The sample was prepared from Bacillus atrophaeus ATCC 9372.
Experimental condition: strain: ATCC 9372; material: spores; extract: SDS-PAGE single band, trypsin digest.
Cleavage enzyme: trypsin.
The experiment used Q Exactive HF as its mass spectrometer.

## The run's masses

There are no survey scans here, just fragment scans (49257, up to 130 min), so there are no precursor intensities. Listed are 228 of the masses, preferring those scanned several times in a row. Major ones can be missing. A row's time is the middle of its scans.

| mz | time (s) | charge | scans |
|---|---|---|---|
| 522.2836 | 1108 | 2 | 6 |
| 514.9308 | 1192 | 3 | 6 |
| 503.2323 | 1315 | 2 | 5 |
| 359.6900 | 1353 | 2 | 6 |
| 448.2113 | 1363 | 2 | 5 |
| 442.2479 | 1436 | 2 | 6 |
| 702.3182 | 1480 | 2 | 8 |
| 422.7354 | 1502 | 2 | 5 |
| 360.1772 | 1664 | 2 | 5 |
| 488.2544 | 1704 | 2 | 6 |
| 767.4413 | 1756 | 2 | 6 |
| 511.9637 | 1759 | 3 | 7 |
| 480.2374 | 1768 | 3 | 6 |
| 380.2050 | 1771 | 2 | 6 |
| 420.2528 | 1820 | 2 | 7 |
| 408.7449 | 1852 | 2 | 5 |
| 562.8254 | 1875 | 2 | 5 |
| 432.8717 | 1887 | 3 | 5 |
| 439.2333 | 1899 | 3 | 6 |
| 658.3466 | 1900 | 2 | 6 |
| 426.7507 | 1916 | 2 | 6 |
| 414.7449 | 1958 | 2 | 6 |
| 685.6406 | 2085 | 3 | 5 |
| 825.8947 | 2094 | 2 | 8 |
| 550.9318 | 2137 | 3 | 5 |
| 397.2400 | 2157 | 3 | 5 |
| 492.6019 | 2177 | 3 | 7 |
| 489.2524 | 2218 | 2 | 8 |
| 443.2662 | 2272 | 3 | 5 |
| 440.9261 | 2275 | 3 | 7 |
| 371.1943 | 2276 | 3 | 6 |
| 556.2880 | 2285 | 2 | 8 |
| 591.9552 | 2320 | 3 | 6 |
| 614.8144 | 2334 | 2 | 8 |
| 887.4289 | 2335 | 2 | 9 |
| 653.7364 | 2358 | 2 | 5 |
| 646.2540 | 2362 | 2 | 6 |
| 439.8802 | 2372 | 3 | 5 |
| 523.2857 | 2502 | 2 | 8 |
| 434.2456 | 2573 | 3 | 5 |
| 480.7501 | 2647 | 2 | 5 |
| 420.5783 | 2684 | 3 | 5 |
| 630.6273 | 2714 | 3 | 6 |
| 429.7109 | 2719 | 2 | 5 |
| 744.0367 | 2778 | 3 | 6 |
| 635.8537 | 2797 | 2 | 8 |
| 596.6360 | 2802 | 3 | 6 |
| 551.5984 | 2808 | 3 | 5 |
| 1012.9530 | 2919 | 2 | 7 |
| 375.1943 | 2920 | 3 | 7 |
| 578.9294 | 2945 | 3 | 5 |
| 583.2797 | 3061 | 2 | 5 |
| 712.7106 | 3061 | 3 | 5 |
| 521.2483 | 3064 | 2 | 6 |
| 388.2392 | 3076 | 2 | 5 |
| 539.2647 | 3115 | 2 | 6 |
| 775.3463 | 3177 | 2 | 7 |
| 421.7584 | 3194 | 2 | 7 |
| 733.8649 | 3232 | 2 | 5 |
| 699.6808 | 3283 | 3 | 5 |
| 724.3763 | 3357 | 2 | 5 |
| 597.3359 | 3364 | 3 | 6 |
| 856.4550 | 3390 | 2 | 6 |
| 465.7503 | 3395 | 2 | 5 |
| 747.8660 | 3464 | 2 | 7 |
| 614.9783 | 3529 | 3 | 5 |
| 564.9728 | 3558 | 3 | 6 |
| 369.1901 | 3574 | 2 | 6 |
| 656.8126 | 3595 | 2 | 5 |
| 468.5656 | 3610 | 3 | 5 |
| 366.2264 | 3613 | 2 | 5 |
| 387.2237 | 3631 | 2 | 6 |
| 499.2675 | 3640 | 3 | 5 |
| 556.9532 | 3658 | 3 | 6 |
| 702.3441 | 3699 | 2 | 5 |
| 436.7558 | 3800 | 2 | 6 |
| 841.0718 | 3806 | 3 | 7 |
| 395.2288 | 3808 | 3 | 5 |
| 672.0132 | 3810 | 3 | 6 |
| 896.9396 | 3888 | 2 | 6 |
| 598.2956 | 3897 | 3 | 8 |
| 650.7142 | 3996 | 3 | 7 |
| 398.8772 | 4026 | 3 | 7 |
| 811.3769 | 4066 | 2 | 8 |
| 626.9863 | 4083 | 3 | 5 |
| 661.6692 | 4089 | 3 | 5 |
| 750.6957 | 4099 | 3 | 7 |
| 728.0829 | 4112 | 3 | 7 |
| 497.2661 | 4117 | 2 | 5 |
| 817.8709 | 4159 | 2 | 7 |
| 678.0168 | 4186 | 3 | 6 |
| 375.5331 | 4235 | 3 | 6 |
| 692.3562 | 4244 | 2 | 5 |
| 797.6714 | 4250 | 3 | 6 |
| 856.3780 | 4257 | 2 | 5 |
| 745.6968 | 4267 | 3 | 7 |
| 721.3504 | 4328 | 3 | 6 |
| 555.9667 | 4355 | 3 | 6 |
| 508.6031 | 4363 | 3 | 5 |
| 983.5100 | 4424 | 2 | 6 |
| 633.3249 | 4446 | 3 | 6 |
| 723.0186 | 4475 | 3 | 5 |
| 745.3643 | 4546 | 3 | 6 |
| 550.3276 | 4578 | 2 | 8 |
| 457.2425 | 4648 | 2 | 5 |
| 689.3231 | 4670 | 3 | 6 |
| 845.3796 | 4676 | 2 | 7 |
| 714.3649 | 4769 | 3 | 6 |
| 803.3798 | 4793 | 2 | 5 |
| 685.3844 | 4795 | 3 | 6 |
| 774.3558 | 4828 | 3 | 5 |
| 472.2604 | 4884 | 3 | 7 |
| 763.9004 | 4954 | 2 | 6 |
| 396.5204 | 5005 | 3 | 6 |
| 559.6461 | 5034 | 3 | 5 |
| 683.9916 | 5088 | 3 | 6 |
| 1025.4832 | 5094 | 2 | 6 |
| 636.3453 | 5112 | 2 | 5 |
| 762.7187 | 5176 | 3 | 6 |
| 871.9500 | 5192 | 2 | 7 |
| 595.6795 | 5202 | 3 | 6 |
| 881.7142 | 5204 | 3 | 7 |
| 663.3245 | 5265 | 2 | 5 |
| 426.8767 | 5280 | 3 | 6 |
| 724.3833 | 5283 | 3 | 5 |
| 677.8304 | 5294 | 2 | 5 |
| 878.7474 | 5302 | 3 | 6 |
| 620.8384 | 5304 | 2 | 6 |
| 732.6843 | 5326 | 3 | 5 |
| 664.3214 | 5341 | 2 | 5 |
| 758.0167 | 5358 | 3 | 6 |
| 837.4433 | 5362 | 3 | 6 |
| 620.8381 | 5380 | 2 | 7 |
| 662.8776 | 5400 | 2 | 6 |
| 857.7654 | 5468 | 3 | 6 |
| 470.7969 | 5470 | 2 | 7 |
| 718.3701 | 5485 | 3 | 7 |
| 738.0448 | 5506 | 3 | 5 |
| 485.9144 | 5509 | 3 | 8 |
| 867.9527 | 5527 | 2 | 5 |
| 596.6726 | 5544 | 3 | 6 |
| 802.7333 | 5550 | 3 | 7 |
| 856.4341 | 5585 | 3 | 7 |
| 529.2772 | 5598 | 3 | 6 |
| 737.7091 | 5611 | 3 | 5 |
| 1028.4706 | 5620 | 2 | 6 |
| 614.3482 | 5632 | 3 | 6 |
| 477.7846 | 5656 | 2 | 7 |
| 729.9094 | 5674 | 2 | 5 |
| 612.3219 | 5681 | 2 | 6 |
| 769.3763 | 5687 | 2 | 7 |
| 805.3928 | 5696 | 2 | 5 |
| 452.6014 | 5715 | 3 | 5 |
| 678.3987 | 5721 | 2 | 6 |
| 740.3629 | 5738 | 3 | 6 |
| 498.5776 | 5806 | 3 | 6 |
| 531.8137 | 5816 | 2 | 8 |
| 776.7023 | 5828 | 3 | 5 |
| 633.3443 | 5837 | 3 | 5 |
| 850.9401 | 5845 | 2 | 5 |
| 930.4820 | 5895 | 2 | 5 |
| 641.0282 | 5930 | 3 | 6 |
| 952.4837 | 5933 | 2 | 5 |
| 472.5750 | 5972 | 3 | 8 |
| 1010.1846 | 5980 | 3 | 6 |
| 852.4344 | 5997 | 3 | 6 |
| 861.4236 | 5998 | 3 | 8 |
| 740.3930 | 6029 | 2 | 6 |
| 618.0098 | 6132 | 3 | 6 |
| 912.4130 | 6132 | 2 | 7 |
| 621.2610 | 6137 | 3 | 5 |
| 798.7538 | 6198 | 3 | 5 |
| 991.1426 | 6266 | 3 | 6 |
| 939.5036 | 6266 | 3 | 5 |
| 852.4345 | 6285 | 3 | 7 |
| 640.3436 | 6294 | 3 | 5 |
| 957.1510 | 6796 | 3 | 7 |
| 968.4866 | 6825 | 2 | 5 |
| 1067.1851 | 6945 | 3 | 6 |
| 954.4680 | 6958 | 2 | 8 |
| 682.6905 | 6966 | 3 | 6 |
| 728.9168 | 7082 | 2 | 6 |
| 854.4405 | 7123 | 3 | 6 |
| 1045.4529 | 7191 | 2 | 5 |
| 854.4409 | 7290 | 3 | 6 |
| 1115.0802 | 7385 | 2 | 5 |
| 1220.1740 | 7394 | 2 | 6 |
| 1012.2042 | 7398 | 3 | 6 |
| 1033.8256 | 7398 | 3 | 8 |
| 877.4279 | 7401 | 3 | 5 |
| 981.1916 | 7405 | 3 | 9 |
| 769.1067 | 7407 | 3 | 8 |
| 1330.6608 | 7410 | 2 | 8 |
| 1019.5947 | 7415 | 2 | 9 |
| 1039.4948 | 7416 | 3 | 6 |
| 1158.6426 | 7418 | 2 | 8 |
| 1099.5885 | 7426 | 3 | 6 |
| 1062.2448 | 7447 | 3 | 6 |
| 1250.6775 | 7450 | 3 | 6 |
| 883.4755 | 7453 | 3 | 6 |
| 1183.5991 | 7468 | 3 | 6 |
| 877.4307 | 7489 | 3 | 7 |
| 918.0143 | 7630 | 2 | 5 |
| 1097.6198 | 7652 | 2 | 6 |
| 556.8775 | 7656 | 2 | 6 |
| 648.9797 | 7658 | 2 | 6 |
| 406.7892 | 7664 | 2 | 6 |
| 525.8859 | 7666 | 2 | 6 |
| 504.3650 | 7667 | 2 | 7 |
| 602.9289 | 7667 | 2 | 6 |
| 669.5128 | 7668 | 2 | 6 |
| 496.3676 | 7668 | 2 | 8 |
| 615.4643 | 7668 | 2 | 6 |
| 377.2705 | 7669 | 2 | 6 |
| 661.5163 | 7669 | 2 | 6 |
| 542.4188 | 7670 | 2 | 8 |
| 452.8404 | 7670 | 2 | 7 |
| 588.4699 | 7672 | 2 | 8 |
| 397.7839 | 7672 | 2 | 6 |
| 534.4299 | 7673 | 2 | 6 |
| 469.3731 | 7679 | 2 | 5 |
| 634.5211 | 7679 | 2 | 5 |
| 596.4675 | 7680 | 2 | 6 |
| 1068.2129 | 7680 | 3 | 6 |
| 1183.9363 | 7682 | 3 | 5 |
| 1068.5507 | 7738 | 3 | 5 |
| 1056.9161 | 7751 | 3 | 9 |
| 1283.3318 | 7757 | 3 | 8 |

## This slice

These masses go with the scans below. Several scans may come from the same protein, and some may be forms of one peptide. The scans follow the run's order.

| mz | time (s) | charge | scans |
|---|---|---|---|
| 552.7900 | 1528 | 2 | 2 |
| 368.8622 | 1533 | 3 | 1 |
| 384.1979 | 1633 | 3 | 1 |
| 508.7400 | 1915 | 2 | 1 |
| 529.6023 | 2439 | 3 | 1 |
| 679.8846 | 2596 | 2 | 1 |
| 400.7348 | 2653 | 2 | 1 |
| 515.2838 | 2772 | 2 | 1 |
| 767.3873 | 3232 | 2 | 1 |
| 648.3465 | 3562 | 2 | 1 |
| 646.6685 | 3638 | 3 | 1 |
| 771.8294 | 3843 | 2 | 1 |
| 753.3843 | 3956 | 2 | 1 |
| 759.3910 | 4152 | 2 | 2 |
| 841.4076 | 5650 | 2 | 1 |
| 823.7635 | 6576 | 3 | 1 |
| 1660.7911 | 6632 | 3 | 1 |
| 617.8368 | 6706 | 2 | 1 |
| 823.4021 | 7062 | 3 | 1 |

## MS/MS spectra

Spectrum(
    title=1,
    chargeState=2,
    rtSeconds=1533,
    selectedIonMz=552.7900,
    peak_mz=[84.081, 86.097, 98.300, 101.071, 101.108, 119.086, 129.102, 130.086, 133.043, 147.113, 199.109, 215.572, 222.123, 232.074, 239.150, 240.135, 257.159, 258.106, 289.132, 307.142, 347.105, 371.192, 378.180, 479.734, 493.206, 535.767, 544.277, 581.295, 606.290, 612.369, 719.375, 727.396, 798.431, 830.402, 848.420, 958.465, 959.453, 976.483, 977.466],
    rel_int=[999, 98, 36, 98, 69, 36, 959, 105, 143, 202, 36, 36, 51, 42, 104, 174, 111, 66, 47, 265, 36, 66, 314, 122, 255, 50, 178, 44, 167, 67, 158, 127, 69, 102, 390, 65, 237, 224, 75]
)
Labelled peaks:
147.113 y1 +K
307.142 y2 +C[Carbamidomethyl]
378.180 y3 +A
493.206 y4 +D
606.290 y5 +I
719.375 y6 +L
848.420 y7 +E
976.483 y8 +Q
257.159 b2 +KQ
612.369 b5 +ELI
727.396 b6 +D
798.431 b7 +A
958.465 b8 +C[Carbamidomethyl]
479.734 b8++
129.102 y1-H2O
130.086 y1-NH3
289.132 y2-H2O
830.402 y7-H2O
959.453 y8-NH3
239.150 b2-H2O
240.135 b2-NH3
101.108 a1
544.277 precursor-NH3++
232.074 internal AC[Carbamidomethyl]
258.106 internal QE
371.192 internal QEL
84.081 Imm-K-NH3
86.097 Imm-L/I
101.071 Imm-Q
133.043 Imm-C(cam)
Candidate: KQELIDAC[Carbamidomethyl]K, probability 99%
Protein: Deacetylase (BATR1942_08405, A0ABN3Z9I4)

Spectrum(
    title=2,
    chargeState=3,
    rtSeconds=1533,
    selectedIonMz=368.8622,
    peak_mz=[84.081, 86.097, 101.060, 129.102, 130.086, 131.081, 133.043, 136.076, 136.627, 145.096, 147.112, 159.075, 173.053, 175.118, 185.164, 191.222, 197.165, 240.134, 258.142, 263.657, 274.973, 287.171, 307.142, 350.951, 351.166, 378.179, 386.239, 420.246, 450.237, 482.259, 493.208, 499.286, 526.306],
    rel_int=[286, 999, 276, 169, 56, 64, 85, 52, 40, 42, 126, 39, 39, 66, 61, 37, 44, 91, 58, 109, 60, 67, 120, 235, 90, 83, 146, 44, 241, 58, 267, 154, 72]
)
Same neutral mass as scan 1, at another charge and at about the same time. Recurring here: that scan's y1, y2, y3 and y4.
Labelled peaks:
147.112 y1 +K
307.142 y2 +C[Carbamidomethyl]
378.179 y3 +A
493.208 y4 +D
499.286 b4
129.102 y1-H2O
130.086 y1-NH3
240.134 b2-NH3
482.259 b4-NH3
84.081 Imm-K-NH3
86.097 Imm-L/I
133.043 Imm-C(cam)
Candidate: KQELIDAC[Carbamidomethyl]K, probability 99%
Protein: Deacetylase (BATR1942_08405, A0ABN3Z9I4)

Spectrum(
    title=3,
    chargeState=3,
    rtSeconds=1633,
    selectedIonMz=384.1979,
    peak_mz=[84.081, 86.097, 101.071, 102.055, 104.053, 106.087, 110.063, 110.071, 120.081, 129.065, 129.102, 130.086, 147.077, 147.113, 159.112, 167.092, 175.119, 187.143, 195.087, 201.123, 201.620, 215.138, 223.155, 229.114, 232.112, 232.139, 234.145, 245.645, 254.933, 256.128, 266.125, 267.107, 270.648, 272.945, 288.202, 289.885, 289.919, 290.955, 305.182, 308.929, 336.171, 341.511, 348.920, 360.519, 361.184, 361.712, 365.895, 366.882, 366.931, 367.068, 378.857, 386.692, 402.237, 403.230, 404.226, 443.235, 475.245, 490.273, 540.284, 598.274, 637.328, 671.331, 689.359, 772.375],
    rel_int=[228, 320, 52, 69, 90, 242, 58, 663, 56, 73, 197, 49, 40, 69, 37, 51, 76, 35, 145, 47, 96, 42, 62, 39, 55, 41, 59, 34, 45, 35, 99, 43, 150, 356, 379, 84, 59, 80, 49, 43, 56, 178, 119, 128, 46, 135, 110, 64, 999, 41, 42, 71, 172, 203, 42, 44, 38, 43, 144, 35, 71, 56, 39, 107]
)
Labelled peaks:
175.119 y1 +R
288.202 y2 +L
403.230 y3 +D
540.284 y4 +H
270.648 y4++
671.331 y5 +M
336.171 y5++
772.375 y6 +T
386.692 y6++
443.235 y7++ +I
341.511 y8+++ +H
360.519 y9+++ +G
129.065 b2 +AG
266.125 b3 +H
101.071 a2
86.097 Imm-L/I
104.053 Imm-M
110.071 Imm-H
Candidate: AGHITMHDLR, probability 99%
Protein: 2,3-dihydro-2,3-dihydroxybenzoate dehydrogenase (BATR1942_13820, A0ABN3ZC78)

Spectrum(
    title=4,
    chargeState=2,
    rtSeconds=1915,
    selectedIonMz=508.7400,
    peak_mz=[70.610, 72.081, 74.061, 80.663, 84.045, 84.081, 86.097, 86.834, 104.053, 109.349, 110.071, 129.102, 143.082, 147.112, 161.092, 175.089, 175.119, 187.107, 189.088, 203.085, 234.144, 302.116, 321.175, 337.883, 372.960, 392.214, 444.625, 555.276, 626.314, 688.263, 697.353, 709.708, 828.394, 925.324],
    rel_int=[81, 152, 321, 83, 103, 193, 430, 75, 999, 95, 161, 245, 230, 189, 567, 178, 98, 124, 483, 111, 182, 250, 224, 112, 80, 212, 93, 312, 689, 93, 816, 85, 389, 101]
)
Labelled peaks:
147.112 y1 +K
234.144 y2 +S
321.175 y3 +S
392.214 y4 +A
555.276 y5 +Y
626.314 y6 +A
697.353 y7 +A
828.394 y8 +M
189.088 b2 +TS
129.102 y1-H2O
302.116 b3-H2O
74.061 a1
161.092 a2
143.082 internal AA
175.089 internal MA-CO
203.085 internal MA
84.081 Imm-K-NH3
104.053 Imm-M
Candidate: TSMAAYASSK, probability 99%
Protein: 2,3-dihydro-2,3-dihydroxybenzoate dehydrogenase (BATR1942_13820, A0ABN3ZC78)

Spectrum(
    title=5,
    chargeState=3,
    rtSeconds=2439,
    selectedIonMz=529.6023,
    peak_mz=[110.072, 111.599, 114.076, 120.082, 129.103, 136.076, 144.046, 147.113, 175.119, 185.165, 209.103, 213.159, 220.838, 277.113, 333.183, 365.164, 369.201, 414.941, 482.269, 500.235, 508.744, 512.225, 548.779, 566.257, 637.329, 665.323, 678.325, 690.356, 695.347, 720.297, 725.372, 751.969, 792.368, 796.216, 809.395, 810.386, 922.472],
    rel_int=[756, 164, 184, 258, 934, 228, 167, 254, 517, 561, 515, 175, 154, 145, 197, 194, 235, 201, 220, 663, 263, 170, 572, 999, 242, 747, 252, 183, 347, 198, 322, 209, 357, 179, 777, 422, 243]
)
Labelled peaks:
147.113 y1 +K
695.347 y5
809.395 y6 +N
922.472 y7 +L
725.372 y12++
209.103 b2 +HA
566.257 b5 +VEE
665.323 b6 +V
129.103 y1-H2O
678.325 y5-NH3
792.368 y6-NH3
637.329 a6
185.165 internal VL-CO
213.159 internal VL
110.072 Imm-H
136.076 Imm-Y
Candidate: HAVEEVLNNDRYK, probability 99%
Protein: Glycosyltransferase (BATR1942_00380, A0ABM5LTE0)

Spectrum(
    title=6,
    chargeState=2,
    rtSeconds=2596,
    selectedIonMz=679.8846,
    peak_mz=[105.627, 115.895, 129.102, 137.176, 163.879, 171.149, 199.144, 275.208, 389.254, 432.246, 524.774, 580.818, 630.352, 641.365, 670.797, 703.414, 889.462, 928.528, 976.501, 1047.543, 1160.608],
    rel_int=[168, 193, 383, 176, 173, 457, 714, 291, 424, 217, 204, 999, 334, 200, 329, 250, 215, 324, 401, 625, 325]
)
Labelled peaks:
389.254 y3 +LTR
703.414 y6 +KAD
889.462 y8 +GE
976.501 y9 +S
1047.543 y10 +A
1160.608 y11 +I
580.818 y11++
630.352 y12++ +V
199.144 b2 +VV
171.149 a2
Candidate: VVIASGEKADLTR, probability 99%
Protein: Glycosyltransferase (BATR1942_00380, A0ABM5LTE0)

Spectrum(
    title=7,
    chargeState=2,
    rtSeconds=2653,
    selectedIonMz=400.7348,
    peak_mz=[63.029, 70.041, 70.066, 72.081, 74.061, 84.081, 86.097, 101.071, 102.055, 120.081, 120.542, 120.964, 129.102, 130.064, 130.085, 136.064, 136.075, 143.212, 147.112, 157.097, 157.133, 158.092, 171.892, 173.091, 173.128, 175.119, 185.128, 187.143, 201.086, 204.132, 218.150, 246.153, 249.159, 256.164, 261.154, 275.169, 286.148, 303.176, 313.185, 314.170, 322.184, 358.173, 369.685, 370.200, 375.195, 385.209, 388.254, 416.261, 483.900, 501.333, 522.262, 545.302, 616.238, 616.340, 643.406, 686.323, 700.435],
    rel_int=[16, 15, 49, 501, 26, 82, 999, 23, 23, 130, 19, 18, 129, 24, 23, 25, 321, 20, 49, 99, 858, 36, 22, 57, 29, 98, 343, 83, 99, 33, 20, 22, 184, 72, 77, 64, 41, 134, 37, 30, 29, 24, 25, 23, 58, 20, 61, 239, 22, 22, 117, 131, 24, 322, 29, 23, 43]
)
Labelled peaks:
175.119 y1 +R
246.153 y2 +A
303.176 y3 +G
416.261 y4 +L
545.302 y5 +E
616.340 y6 +A
185.128 b2 +AL
256.164 b3 +A
385.209 b4 +E
158.092 y1-NH3
286.148 y3-NH3
157.133 a2
173.091 internal AE-CO
201.086 internal AE
314.170 internal LAE
86.097 Imm-L/I
102.055 Imm-E
Candidate: ALAELGAR, probability 99%
Protein: 2,3-dihydro-2,3-dihydroxybenzoate dehydrogenase (BATR1942_13820, A0ABN3ZC78)

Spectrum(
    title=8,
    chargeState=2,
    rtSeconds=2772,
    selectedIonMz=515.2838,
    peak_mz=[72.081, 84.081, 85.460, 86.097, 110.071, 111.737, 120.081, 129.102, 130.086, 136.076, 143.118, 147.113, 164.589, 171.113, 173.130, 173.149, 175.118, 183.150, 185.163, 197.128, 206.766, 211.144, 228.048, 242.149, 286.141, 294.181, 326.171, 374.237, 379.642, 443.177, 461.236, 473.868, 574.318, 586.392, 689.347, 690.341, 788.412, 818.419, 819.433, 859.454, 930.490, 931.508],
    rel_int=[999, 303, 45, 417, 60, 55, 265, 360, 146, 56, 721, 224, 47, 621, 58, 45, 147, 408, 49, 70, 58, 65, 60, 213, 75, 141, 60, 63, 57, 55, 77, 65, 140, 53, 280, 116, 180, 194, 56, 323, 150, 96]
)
Labelled peaks:
147.113 y1 +K
461.236 y4 +NAE
574.318 y5 +L
689.347 y6 +D
788.412 y7 +V
859.454 y8 +A
930.490 y9 +A
171.113 b2 +VA
242.149 b3 +A
129.102 y1-H2O
130.086 y1-NH3
143.118 a2
286.141 internal AVD
72.081 Imm-V
84.081 Imm-K-NH3
86.097 Imm-L/I
Candidate: VAAVDLNAEK, probability 99%
Protein: 2,3-dihydro-2,3-dihydroxybenzoate dehydrogenase (BATR1942_13820, A0ABN3ZC78)

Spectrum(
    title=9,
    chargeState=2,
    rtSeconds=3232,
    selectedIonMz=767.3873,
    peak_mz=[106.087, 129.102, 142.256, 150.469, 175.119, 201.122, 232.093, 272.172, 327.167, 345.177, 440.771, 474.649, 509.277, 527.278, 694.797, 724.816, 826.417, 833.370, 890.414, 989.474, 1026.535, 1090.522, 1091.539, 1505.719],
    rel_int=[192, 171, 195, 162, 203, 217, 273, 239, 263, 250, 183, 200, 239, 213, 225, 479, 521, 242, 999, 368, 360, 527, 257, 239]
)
Labelled peaks:
175.119 y1 +R
272.172 y2 +P
890.414 y9
989.474 y10 +V
1090.522 y11 +T
232.093 b3 +SGS
345.177 b4 +I
826.417 y9-CH4SO
327.167 b4-H2O
527.278 b6-H2O
1026.535 b12-H2O
201.122 internal SI
Candidate: SGSIVTVGSNAAAM[Oxidation]PR, probability 90%
Protein: 2,3-dihydro-2,3-dihydroxybenzoate dehydrogenase (BATR1942_13820, A0ABN3ZC78)

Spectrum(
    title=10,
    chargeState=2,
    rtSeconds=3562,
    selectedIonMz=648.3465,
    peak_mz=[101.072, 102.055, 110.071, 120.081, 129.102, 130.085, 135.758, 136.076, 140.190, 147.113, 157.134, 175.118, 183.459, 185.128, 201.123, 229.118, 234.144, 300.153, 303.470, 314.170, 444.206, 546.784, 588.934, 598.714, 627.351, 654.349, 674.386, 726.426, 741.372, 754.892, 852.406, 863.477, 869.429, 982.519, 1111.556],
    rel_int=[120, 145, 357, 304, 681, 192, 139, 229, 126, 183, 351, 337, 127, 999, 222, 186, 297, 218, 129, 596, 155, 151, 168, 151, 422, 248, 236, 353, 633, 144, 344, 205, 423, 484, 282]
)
Labelled peaks:
147.113 y1 +K
234.144 y2 +S
654.349 y6
741.372 y7 +S
869.429 y8 +Q
982.519 y9 +L
1111.556 y10 +E
185.128 b2 +LA
314.170 b3 +E
129.102 y1-H2O
130.085 y1-NH3
852.406 y8-NH3
157.134 a2
201.123 internal TV
101.072 Imm-Q
102.055 Imm-E
136.076 Imm-Y
Candidate: LAELQSGYTVSK, probability 99%
Protein: Glycosyltransferase (BATR1942_00380, A0ABM5LTE0)
Apparently also in the isolation window: DIAMHVAAVNPR (2+, m/z 647.34): y1 175.118, b2 229.118, b3 300.153, y6 627.351, y7 726.426, y8 863.477

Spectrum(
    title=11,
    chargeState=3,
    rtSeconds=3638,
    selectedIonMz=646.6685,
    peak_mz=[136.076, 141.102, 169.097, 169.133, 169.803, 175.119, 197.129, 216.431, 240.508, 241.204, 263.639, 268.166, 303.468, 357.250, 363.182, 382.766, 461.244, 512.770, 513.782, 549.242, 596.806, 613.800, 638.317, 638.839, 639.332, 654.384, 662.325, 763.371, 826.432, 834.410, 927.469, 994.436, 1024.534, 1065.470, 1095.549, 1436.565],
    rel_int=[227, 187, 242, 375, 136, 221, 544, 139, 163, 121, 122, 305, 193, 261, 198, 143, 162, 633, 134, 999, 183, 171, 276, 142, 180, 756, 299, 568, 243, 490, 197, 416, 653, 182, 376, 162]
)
Labelled peaks:
175.119 y1 +R
363.182 y3 +MG
549.242 y5 +GE
662.325 y6 +L
763.371 y7 +T
834.410 y8 +A
994.436 y9 +C[Carbamidomethyl]
1065.470 y10 +A
638.839 b12++
136.076 Imm-Y
Candidate: KKGVPVTYAC[Carbamidomethyl]ATLGEMGR, probability 90%
Protein: Deacetylase (BATR1942_08405, A0ABN3Z9I4)
Apparently also in the isolation window: VPAPTGDPEAPLK (2+, m/z 646.35): b2 197.129, b3 268.166, y3 357.250, y6 654.384, y8 826.432, y9 927.469

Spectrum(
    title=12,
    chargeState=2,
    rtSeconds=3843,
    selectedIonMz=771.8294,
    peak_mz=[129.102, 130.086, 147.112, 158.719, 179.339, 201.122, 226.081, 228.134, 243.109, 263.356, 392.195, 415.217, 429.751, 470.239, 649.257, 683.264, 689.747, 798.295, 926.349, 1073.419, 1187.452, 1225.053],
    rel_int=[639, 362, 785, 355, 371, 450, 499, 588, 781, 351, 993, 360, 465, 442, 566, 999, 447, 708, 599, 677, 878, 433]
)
Labelled peaks:
147.112 y1 +K
392.195 y3 +NM
683.264 y5 +C[Carbamidomethyl]M
798.295 y6 +D
926.349 y7 +Q
1073.419 y8 +F
1187.452 y9 +N
228.134 b2 +IN
470.239 b4 +QN
129.102 y1-H2O
130.086 y1-NH3
649.257 y10-H2O++
243.109 internal NQ
Candidate: INQNFQDC[Carbamidomethyl]MNMK, probability 99%
Protein: Glycosyltransferase (BATR1942_00380, A0ABM5LTE0)

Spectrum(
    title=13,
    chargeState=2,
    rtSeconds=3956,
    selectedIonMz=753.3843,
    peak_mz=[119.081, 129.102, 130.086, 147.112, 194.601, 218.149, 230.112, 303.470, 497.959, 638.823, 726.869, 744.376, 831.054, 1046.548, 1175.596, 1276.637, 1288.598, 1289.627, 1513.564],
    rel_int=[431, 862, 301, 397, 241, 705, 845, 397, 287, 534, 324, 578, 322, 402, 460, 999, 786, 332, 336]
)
Labelled peaks:
147.112 y1 +K
218.149 y2 +A
1046.548 y9
1175.596 y10 +E
1276.637 y11 +T
638.823 y11++
230.112 b2 +TQ
1288.598 b11
129.102 y1-H2O
130.086 y1-NH3
744.376 precursor-H2O++
Candidate: TQTEGMLRELEAK, probability 90%
Protein: Deacetylase (BATR1942_08405, A0ABN3Z9I4)

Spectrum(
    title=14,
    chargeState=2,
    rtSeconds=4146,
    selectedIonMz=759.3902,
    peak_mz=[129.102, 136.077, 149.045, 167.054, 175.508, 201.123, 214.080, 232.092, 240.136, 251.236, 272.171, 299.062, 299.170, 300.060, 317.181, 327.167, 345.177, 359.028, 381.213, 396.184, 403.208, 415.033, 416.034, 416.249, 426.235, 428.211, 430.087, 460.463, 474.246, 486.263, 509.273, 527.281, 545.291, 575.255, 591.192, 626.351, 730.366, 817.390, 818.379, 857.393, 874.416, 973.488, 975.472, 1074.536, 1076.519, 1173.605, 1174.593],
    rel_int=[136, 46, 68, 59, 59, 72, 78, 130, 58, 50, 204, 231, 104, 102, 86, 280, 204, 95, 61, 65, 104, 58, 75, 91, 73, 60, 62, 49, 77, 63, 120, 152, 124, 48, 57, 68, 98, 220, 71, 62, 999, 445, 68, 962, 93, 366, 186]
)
Against scan 9, the neutral mass is about 15.99 Da lighter. Recurring here: that scan's b3, b4 and y2. Moved by the same mass: scan 9's y9 to 874.416, y11 to 1074.536.
Labelled peaks:
272.171 y2 +PR
403.208 y3 +M
474.246 y4 +A
730.366 y7 +NAA
817.390 y8 +S
874.416 y9 +G
1074.536 y11 +TV
1173.605 y12 +V
232.092 b3 +SGS
345.177 b4 +I
545.291 b6 +VT
973.488 b11
857.393 y9-NH3
214.080 b3-H2O
327.167 b4-H2O
426.235 b5-H2O
527.281 b6-H2O
626.351 b7-H2O
317.181 a4
201.123 internal SI
Candidate: SGSIVTVGSNAAAMPR, probability 99%
Protein: 2,3-dihydro-2,3-dihydroxybenzoate dehydrogenase (BATR1942_13820, A0ABN3ZC78)

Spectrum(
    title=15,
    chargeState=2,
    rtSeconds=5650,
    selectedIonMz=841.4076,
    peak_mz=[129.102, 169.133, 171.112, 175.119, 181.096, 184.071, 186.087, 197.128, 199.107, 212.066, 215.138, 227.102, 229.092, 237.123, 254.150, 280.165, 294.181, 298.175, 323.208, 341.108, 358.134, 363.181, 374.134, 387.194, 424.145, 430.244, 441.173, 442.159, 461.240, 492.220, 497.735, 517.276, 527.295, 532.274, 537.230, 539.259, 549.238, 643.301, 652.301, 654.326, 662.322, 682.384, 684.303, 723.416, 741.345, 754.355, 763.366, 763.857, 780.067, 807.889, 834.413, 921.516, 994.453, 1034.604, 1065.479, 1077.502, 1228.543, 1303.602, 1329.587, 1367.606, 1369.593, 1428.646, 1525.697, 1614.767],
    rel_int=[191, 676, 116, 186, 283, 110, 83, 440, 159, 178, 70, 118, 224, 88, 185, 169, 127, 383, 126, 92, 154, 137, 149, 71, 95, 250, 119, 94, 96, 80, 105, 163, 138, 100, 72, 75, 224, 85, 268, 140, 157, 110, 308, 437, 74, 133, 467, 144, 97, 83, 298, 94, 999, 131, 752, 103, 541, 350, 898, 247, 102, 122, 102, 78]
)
Compared with scan 11, the neutral mass is about 256.18 Da lighter. Shared peaks include that scan's y1, y3, y5, y6, y7, y8, y9 and y10.
Labelled peaks:
175.119 y1 +R
363.181 y3 +MG
492.220 y4 +E
549.238 y5 +G
662.322 y6 +L
763.366 y7 +T
834.413 y8 +A
994.453 y9 +C[Carbamidomethyl]
497.735 y9++
1065.479 y10 +A
1228.543 y11 +Y
1329.587 y12 +T
1428.646 y13 +V
1525.697 y14 +P
254.150 b3 +GVP
754.355 y14-H2O++
129.102 a2
169.133 internal VP-CO
171.112 internal LG
197.128 internal VP
215.138 internal TL
280.165 internal PVT-H2O
298.175 internal PVT
461.240 internal PVTY
532.274 internal PVTYA
Candidate: GVPVTYAC[Carbamidomethyl]ATLGEMGR, probability 99%
Protein: Deacetylase (BATR1942_08405, A0ABN3Z9I4)

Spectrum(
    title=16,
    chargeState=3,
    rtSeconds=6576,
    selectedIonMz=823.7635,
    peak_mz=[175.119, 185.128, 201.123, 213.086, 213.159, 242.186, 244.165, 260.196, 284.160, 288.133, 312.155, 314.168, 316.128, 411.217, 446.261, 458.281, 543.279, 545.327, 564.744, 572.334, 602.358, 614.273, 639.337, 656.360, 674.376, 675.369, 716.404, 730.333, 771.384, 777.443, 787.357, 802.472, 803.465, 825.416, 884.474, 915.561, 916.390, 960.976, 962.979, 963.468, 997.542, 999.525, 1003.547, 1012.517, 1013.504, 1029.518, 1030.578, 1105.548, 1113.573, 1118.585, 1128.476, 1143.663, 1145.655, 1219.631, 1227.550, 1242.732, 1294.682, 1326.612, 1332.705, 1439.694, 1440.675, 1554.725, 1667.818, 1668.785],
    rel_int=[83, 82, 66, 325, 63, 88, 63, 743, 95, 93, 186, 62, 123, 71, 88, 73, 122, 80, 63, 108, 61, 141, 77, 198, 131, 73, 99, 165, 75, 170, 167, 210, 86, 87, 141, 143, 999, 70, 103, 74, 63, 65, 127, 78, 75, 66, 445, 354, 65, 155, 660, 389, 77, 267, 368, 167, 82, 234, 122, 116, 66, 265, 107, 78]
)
Labelled peaks:
260.196 y2 +IK
446.261 y4 +AD
545.327 y5 +V
674.376 y6 +E
802.472 y7 +K
915.561 y8 +I
458.281 y8++
1030.578 y9 +D
1143.663 y10 +L
572.334 y10++
1242.732 y11 +V
777.443 y14++ +PDV
730.333 b6
787.357 b7 +G
916.390 b8 +E
1128.476 b10 +PD
564.744 b10++
1227.550 b11 +V
614.273 b11++
1326.612 b12 +V
1439.694 b13 +L
1554.725 b14 +D
1667.818 b15 +I
962.979 b17++ +KE
1012.517 b18++ +V
1105.548 b20++ +AD
242.186 y2-H2O
656.360 y6-H2O
825.416 b15-H2O++
201.123 internal SL
213.086 internal PD
213.159 internal VL
312.155 internal PDV
639.337 internal PDVVLD
Candidate: DREESLGEPDVVLDIKEVADIK, probability 99%
Protein: Deacetylase (BATR1942_08405, A0ABN3Z9I4)

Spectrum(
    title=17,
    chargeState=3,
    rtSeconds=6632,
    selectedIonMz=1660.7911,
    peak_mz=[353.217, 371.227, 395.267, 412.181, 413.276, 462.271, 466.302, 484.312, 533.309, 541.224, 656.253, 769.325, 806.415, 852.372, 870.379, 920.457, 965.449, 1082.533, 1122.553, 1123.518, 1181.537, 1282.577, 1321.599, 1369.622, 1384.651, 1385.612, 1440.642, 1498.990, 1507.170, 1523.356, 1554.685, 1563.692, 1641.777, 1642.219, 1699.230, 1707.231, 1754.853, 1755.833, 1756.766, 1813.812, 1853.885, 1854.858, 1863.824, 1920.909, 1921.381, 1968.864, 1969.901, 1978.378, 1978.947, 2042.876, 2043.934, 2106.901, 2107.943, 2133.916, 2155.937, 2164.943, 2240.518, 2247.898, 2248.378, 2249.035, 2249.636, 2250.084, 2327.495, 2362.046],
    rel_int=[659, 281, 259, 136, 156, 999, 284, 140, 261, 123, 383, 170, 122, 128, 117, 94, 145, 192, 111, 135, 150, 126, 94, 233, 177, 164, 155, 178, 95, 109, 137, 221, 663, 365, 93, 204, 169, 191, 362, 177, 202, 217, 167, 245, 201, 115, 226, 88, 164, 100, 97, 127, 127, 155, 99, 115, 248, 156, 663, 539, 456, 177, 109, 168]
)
Labelled peaks: no assignments
Candidate: no confident match

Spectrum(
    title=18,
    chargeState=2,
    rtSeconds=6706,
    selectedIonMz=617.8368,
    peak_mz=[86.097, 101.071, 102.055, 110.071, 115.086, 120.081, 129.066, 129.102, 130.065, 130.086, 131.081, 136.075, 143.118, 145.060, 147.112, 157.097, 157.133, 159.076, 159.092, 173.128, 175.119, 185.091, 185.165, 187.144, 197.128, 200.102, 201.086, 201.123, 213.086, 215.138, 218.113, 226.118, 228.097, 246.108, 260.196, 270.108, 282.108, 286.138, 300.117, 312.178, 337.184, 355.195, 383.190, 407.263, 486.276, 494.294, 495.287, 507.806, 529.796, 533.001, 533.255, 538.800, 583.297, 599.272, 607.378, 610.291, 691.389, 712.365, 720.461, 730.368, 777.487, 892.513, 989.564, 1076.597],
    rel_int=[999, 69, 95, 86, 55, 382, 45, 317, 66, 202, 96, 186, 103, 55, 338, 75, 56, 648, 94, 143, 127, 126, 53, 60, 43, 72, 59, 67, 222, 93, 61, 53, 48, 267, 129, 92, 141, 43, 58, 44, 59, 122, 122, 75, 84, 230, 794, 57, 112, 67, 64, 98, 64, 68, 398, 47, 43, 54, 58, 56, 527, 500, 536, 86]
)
Labelled peaks:
147.112 y1 +K
260.196 y2 +L
407.263 y3 +F
494.294 y4 +S
607.378 y5 +L
720.461 y6 +I
777.487 y7 +G
892.513 y8 +D
989.564 y9 +P
495.287 y9++
1076.597 y10 +S
538.800 y10++
159.076 b2 +TG
246.108 b3 +S
129.102 y1-H2O
130.086 y1-NH3
486.276 y9-H2O++
529.796 y10-H2O++
228.097 b3-H2O
610.291 b7-H2O
131.081 a2
218.113 a3
145.060 internal GS
157.097 internal SP-CO
173.128 internal LS-CO
185.091 internal SP
201.123 internal LS
213.086 internal PD
270.108 internal PDG
282.108 internal SPD-H2O
286.138 internal DGI
300.117 internal SPD
383.190 internal PDGI
86.097 Imm-L/I
120.081 Imm-F
Candidate: TGSPDGILSFLK, probability 99%
Protein: Glycosyltransferase (BATR1942_00380, A0ABM5LTE0)

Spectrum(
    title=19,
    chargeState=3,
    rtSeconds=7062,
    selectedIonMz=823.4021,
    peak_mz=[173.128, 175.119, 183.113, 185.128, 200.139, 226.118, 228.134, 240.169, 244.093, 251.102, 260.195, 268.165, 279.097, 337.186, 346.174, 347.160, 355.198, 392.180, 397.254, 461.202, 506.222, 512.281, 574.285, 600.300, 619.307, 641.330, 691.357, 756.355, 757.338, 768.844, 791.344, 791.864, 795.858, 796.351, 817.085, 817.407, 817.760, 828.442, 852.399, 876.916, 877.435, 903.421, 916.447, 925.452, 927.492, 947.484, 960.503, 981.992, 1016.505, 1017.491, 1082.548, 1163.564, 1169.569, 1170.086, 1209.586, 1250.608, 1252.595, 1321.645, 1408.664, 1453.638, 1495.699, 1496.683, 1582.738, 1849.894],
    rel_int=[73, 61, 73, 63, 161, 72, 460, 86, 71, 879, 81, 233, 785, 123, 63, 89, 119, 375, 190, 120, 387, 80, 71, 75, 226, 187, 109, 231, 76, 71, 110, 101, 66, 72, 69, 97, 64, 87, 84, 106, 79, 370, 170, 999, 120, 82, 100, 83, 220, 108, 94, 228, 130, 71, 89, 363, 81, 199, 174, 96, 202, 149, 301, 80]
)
Labelled peaks:
260.195 y2 +LK
397.254 y3 +H
512.281 y4 +D
641.330 y5 +E
756.355 y6 +D
903.421 y7 +F
1016.505 y8 +L
1163.564 y9 +F
1250.608 y10 +S
1321.645 y11 +A
1408.664 y12 +S
1495.699 y13 +S
1582.738 y14 +S
791.864 y14++
876.916 y16++ +GI
1849.894 y17 +P
925.452 y17++
981.992 y18++ +I
279.097 b2 +DY
392.180 b3 +L
506.222 b4 +N
619.307 b5 +I
916.447 y17-H2O++
251.102 a2
817.407 precursor-H2O+++
200.139 internal LN-CO
228.134 internal LN
268.165 internal IPG
355.198 internal PGIS
Candidate: DYLNIPGISSSASFLFDEDHLK, probability 99%
Protein: Glycosyltransferase (BATR1942_00380, A0ABM5LTE0)

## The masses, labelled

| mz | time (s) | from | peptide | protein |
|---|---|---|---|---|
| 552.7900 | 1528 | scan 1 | KQELIDAC[Carbamidomethyl]K | Deacetylase (A0ABN3Z9I4) |
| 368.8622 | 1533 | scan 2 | KQELIDAC[Carbamidomethyl]K | Deacetylase (A0ABN3Z9I4) |
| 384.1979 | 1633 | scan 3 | AGHITMHDLR | 2,3-dihydro-2,3-dihydroxybenzoate dehydrogenase (A0ABN3ZC78) |
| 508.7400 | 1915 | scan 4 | TSMAAYASSK | 2,3-dihydro-2,3-dihydroxybenzoate dehydrogenase (A0ABN3ZC78) |
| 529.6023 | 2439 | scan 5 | HAVEEVLNNDRYK | Glycosyltransferase (A0ABM5LTE0) |
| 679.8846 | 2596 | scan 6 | VVIASGEKADLTR | Glycosyltransferase (A0ABM5LTE0) |
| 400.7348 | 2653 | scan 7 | ALAELGAR | 2,3-dihydro-2,3-dihydroxybenzoate dehydrogenase (A0ABN3ZC78) |
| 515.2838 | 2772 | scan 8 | VAAVDLNAEK | 2,3-dihydro-2,3-dihydroxybenzoate dehydrogenase (A0ABN3ZC78) |
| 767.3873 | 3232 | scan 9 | SGSIVTVGSNAAAM[Oxidation]PR | 2,3-dihydro-2,3-dihydroxybenzoate dehydrogenase (A0ABN3ZC78) |
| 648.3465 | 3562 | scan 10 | LAELQSGYTVSK | Glycosyltransferase (A0ABM5LTE0) |
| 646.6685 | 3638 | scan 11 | KKGVPVTYAC[Carbamidomethyl]ATLGEMGR | Deacetylase (A0ABN3Z9I4) |
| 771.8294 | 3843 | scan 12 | INQNFQDC[Carbamidomethyl]MNMK | Glycosyltransferase (A0ABM5LTE0) |
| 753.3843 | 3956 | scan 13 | TQTEGMLRELEAK | Deacetylase (A0ABN3Z9I4) |
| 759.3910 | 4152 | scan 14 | SGSIVTVGSNAAAMPR | 2,3-dihydro-2,3-dihydroxybenzoate dehydrogenase (A0ABN3ZC78) |
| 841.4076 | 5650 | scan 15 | GVPVTYAC[Carbamidomethyl]ATLGEMGR | Deacetylase (A0ABN3Z9I4) |
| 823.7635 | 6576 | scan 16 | DREESLGEPDVVLDIKEVADIK | Deacetylase (A0ABN3Z9I4) |
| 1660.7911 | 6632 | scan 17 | unlabelled | - |
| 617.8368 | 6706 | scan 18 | TGSPDGILSFLK | Glycosyltransferase (A0ABM5LTE0) |
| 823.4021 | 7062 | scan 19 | DYLNIPGISSSASFLFDEDHLK | Glycosyltransferase (A0ABM5LTE0) |

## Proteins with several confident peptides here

- Scans 1, 2, 11, 13, 15 and 16: 5 peptides of Deacetylase (BATR1942_08405, A0ABN3Z9I4). These scans cover residues 28-45, 63-71, 155-176 and 185-197 of its 221 residues.
- Scans 3, 4, 7, 8, 9 and 14: 5 peptides of 2,3-dihydro-2,3-dihydroxybenzoate dehydrogenase (BATR1942_13820, A0ABN3ZC78). These scans cover residues 27-44, 136-161 and 243-252 of its 261 residues.
- Scans 5, 6, 10, 12, 18 and 19: 6 peptides of Glycosyltransferase (BATR1942_00380, A0ABM5LTE0). These scans cover residues 65-76, 114-135, 257-269, 330-341, 351-363 and 369-380 of its 394 residues.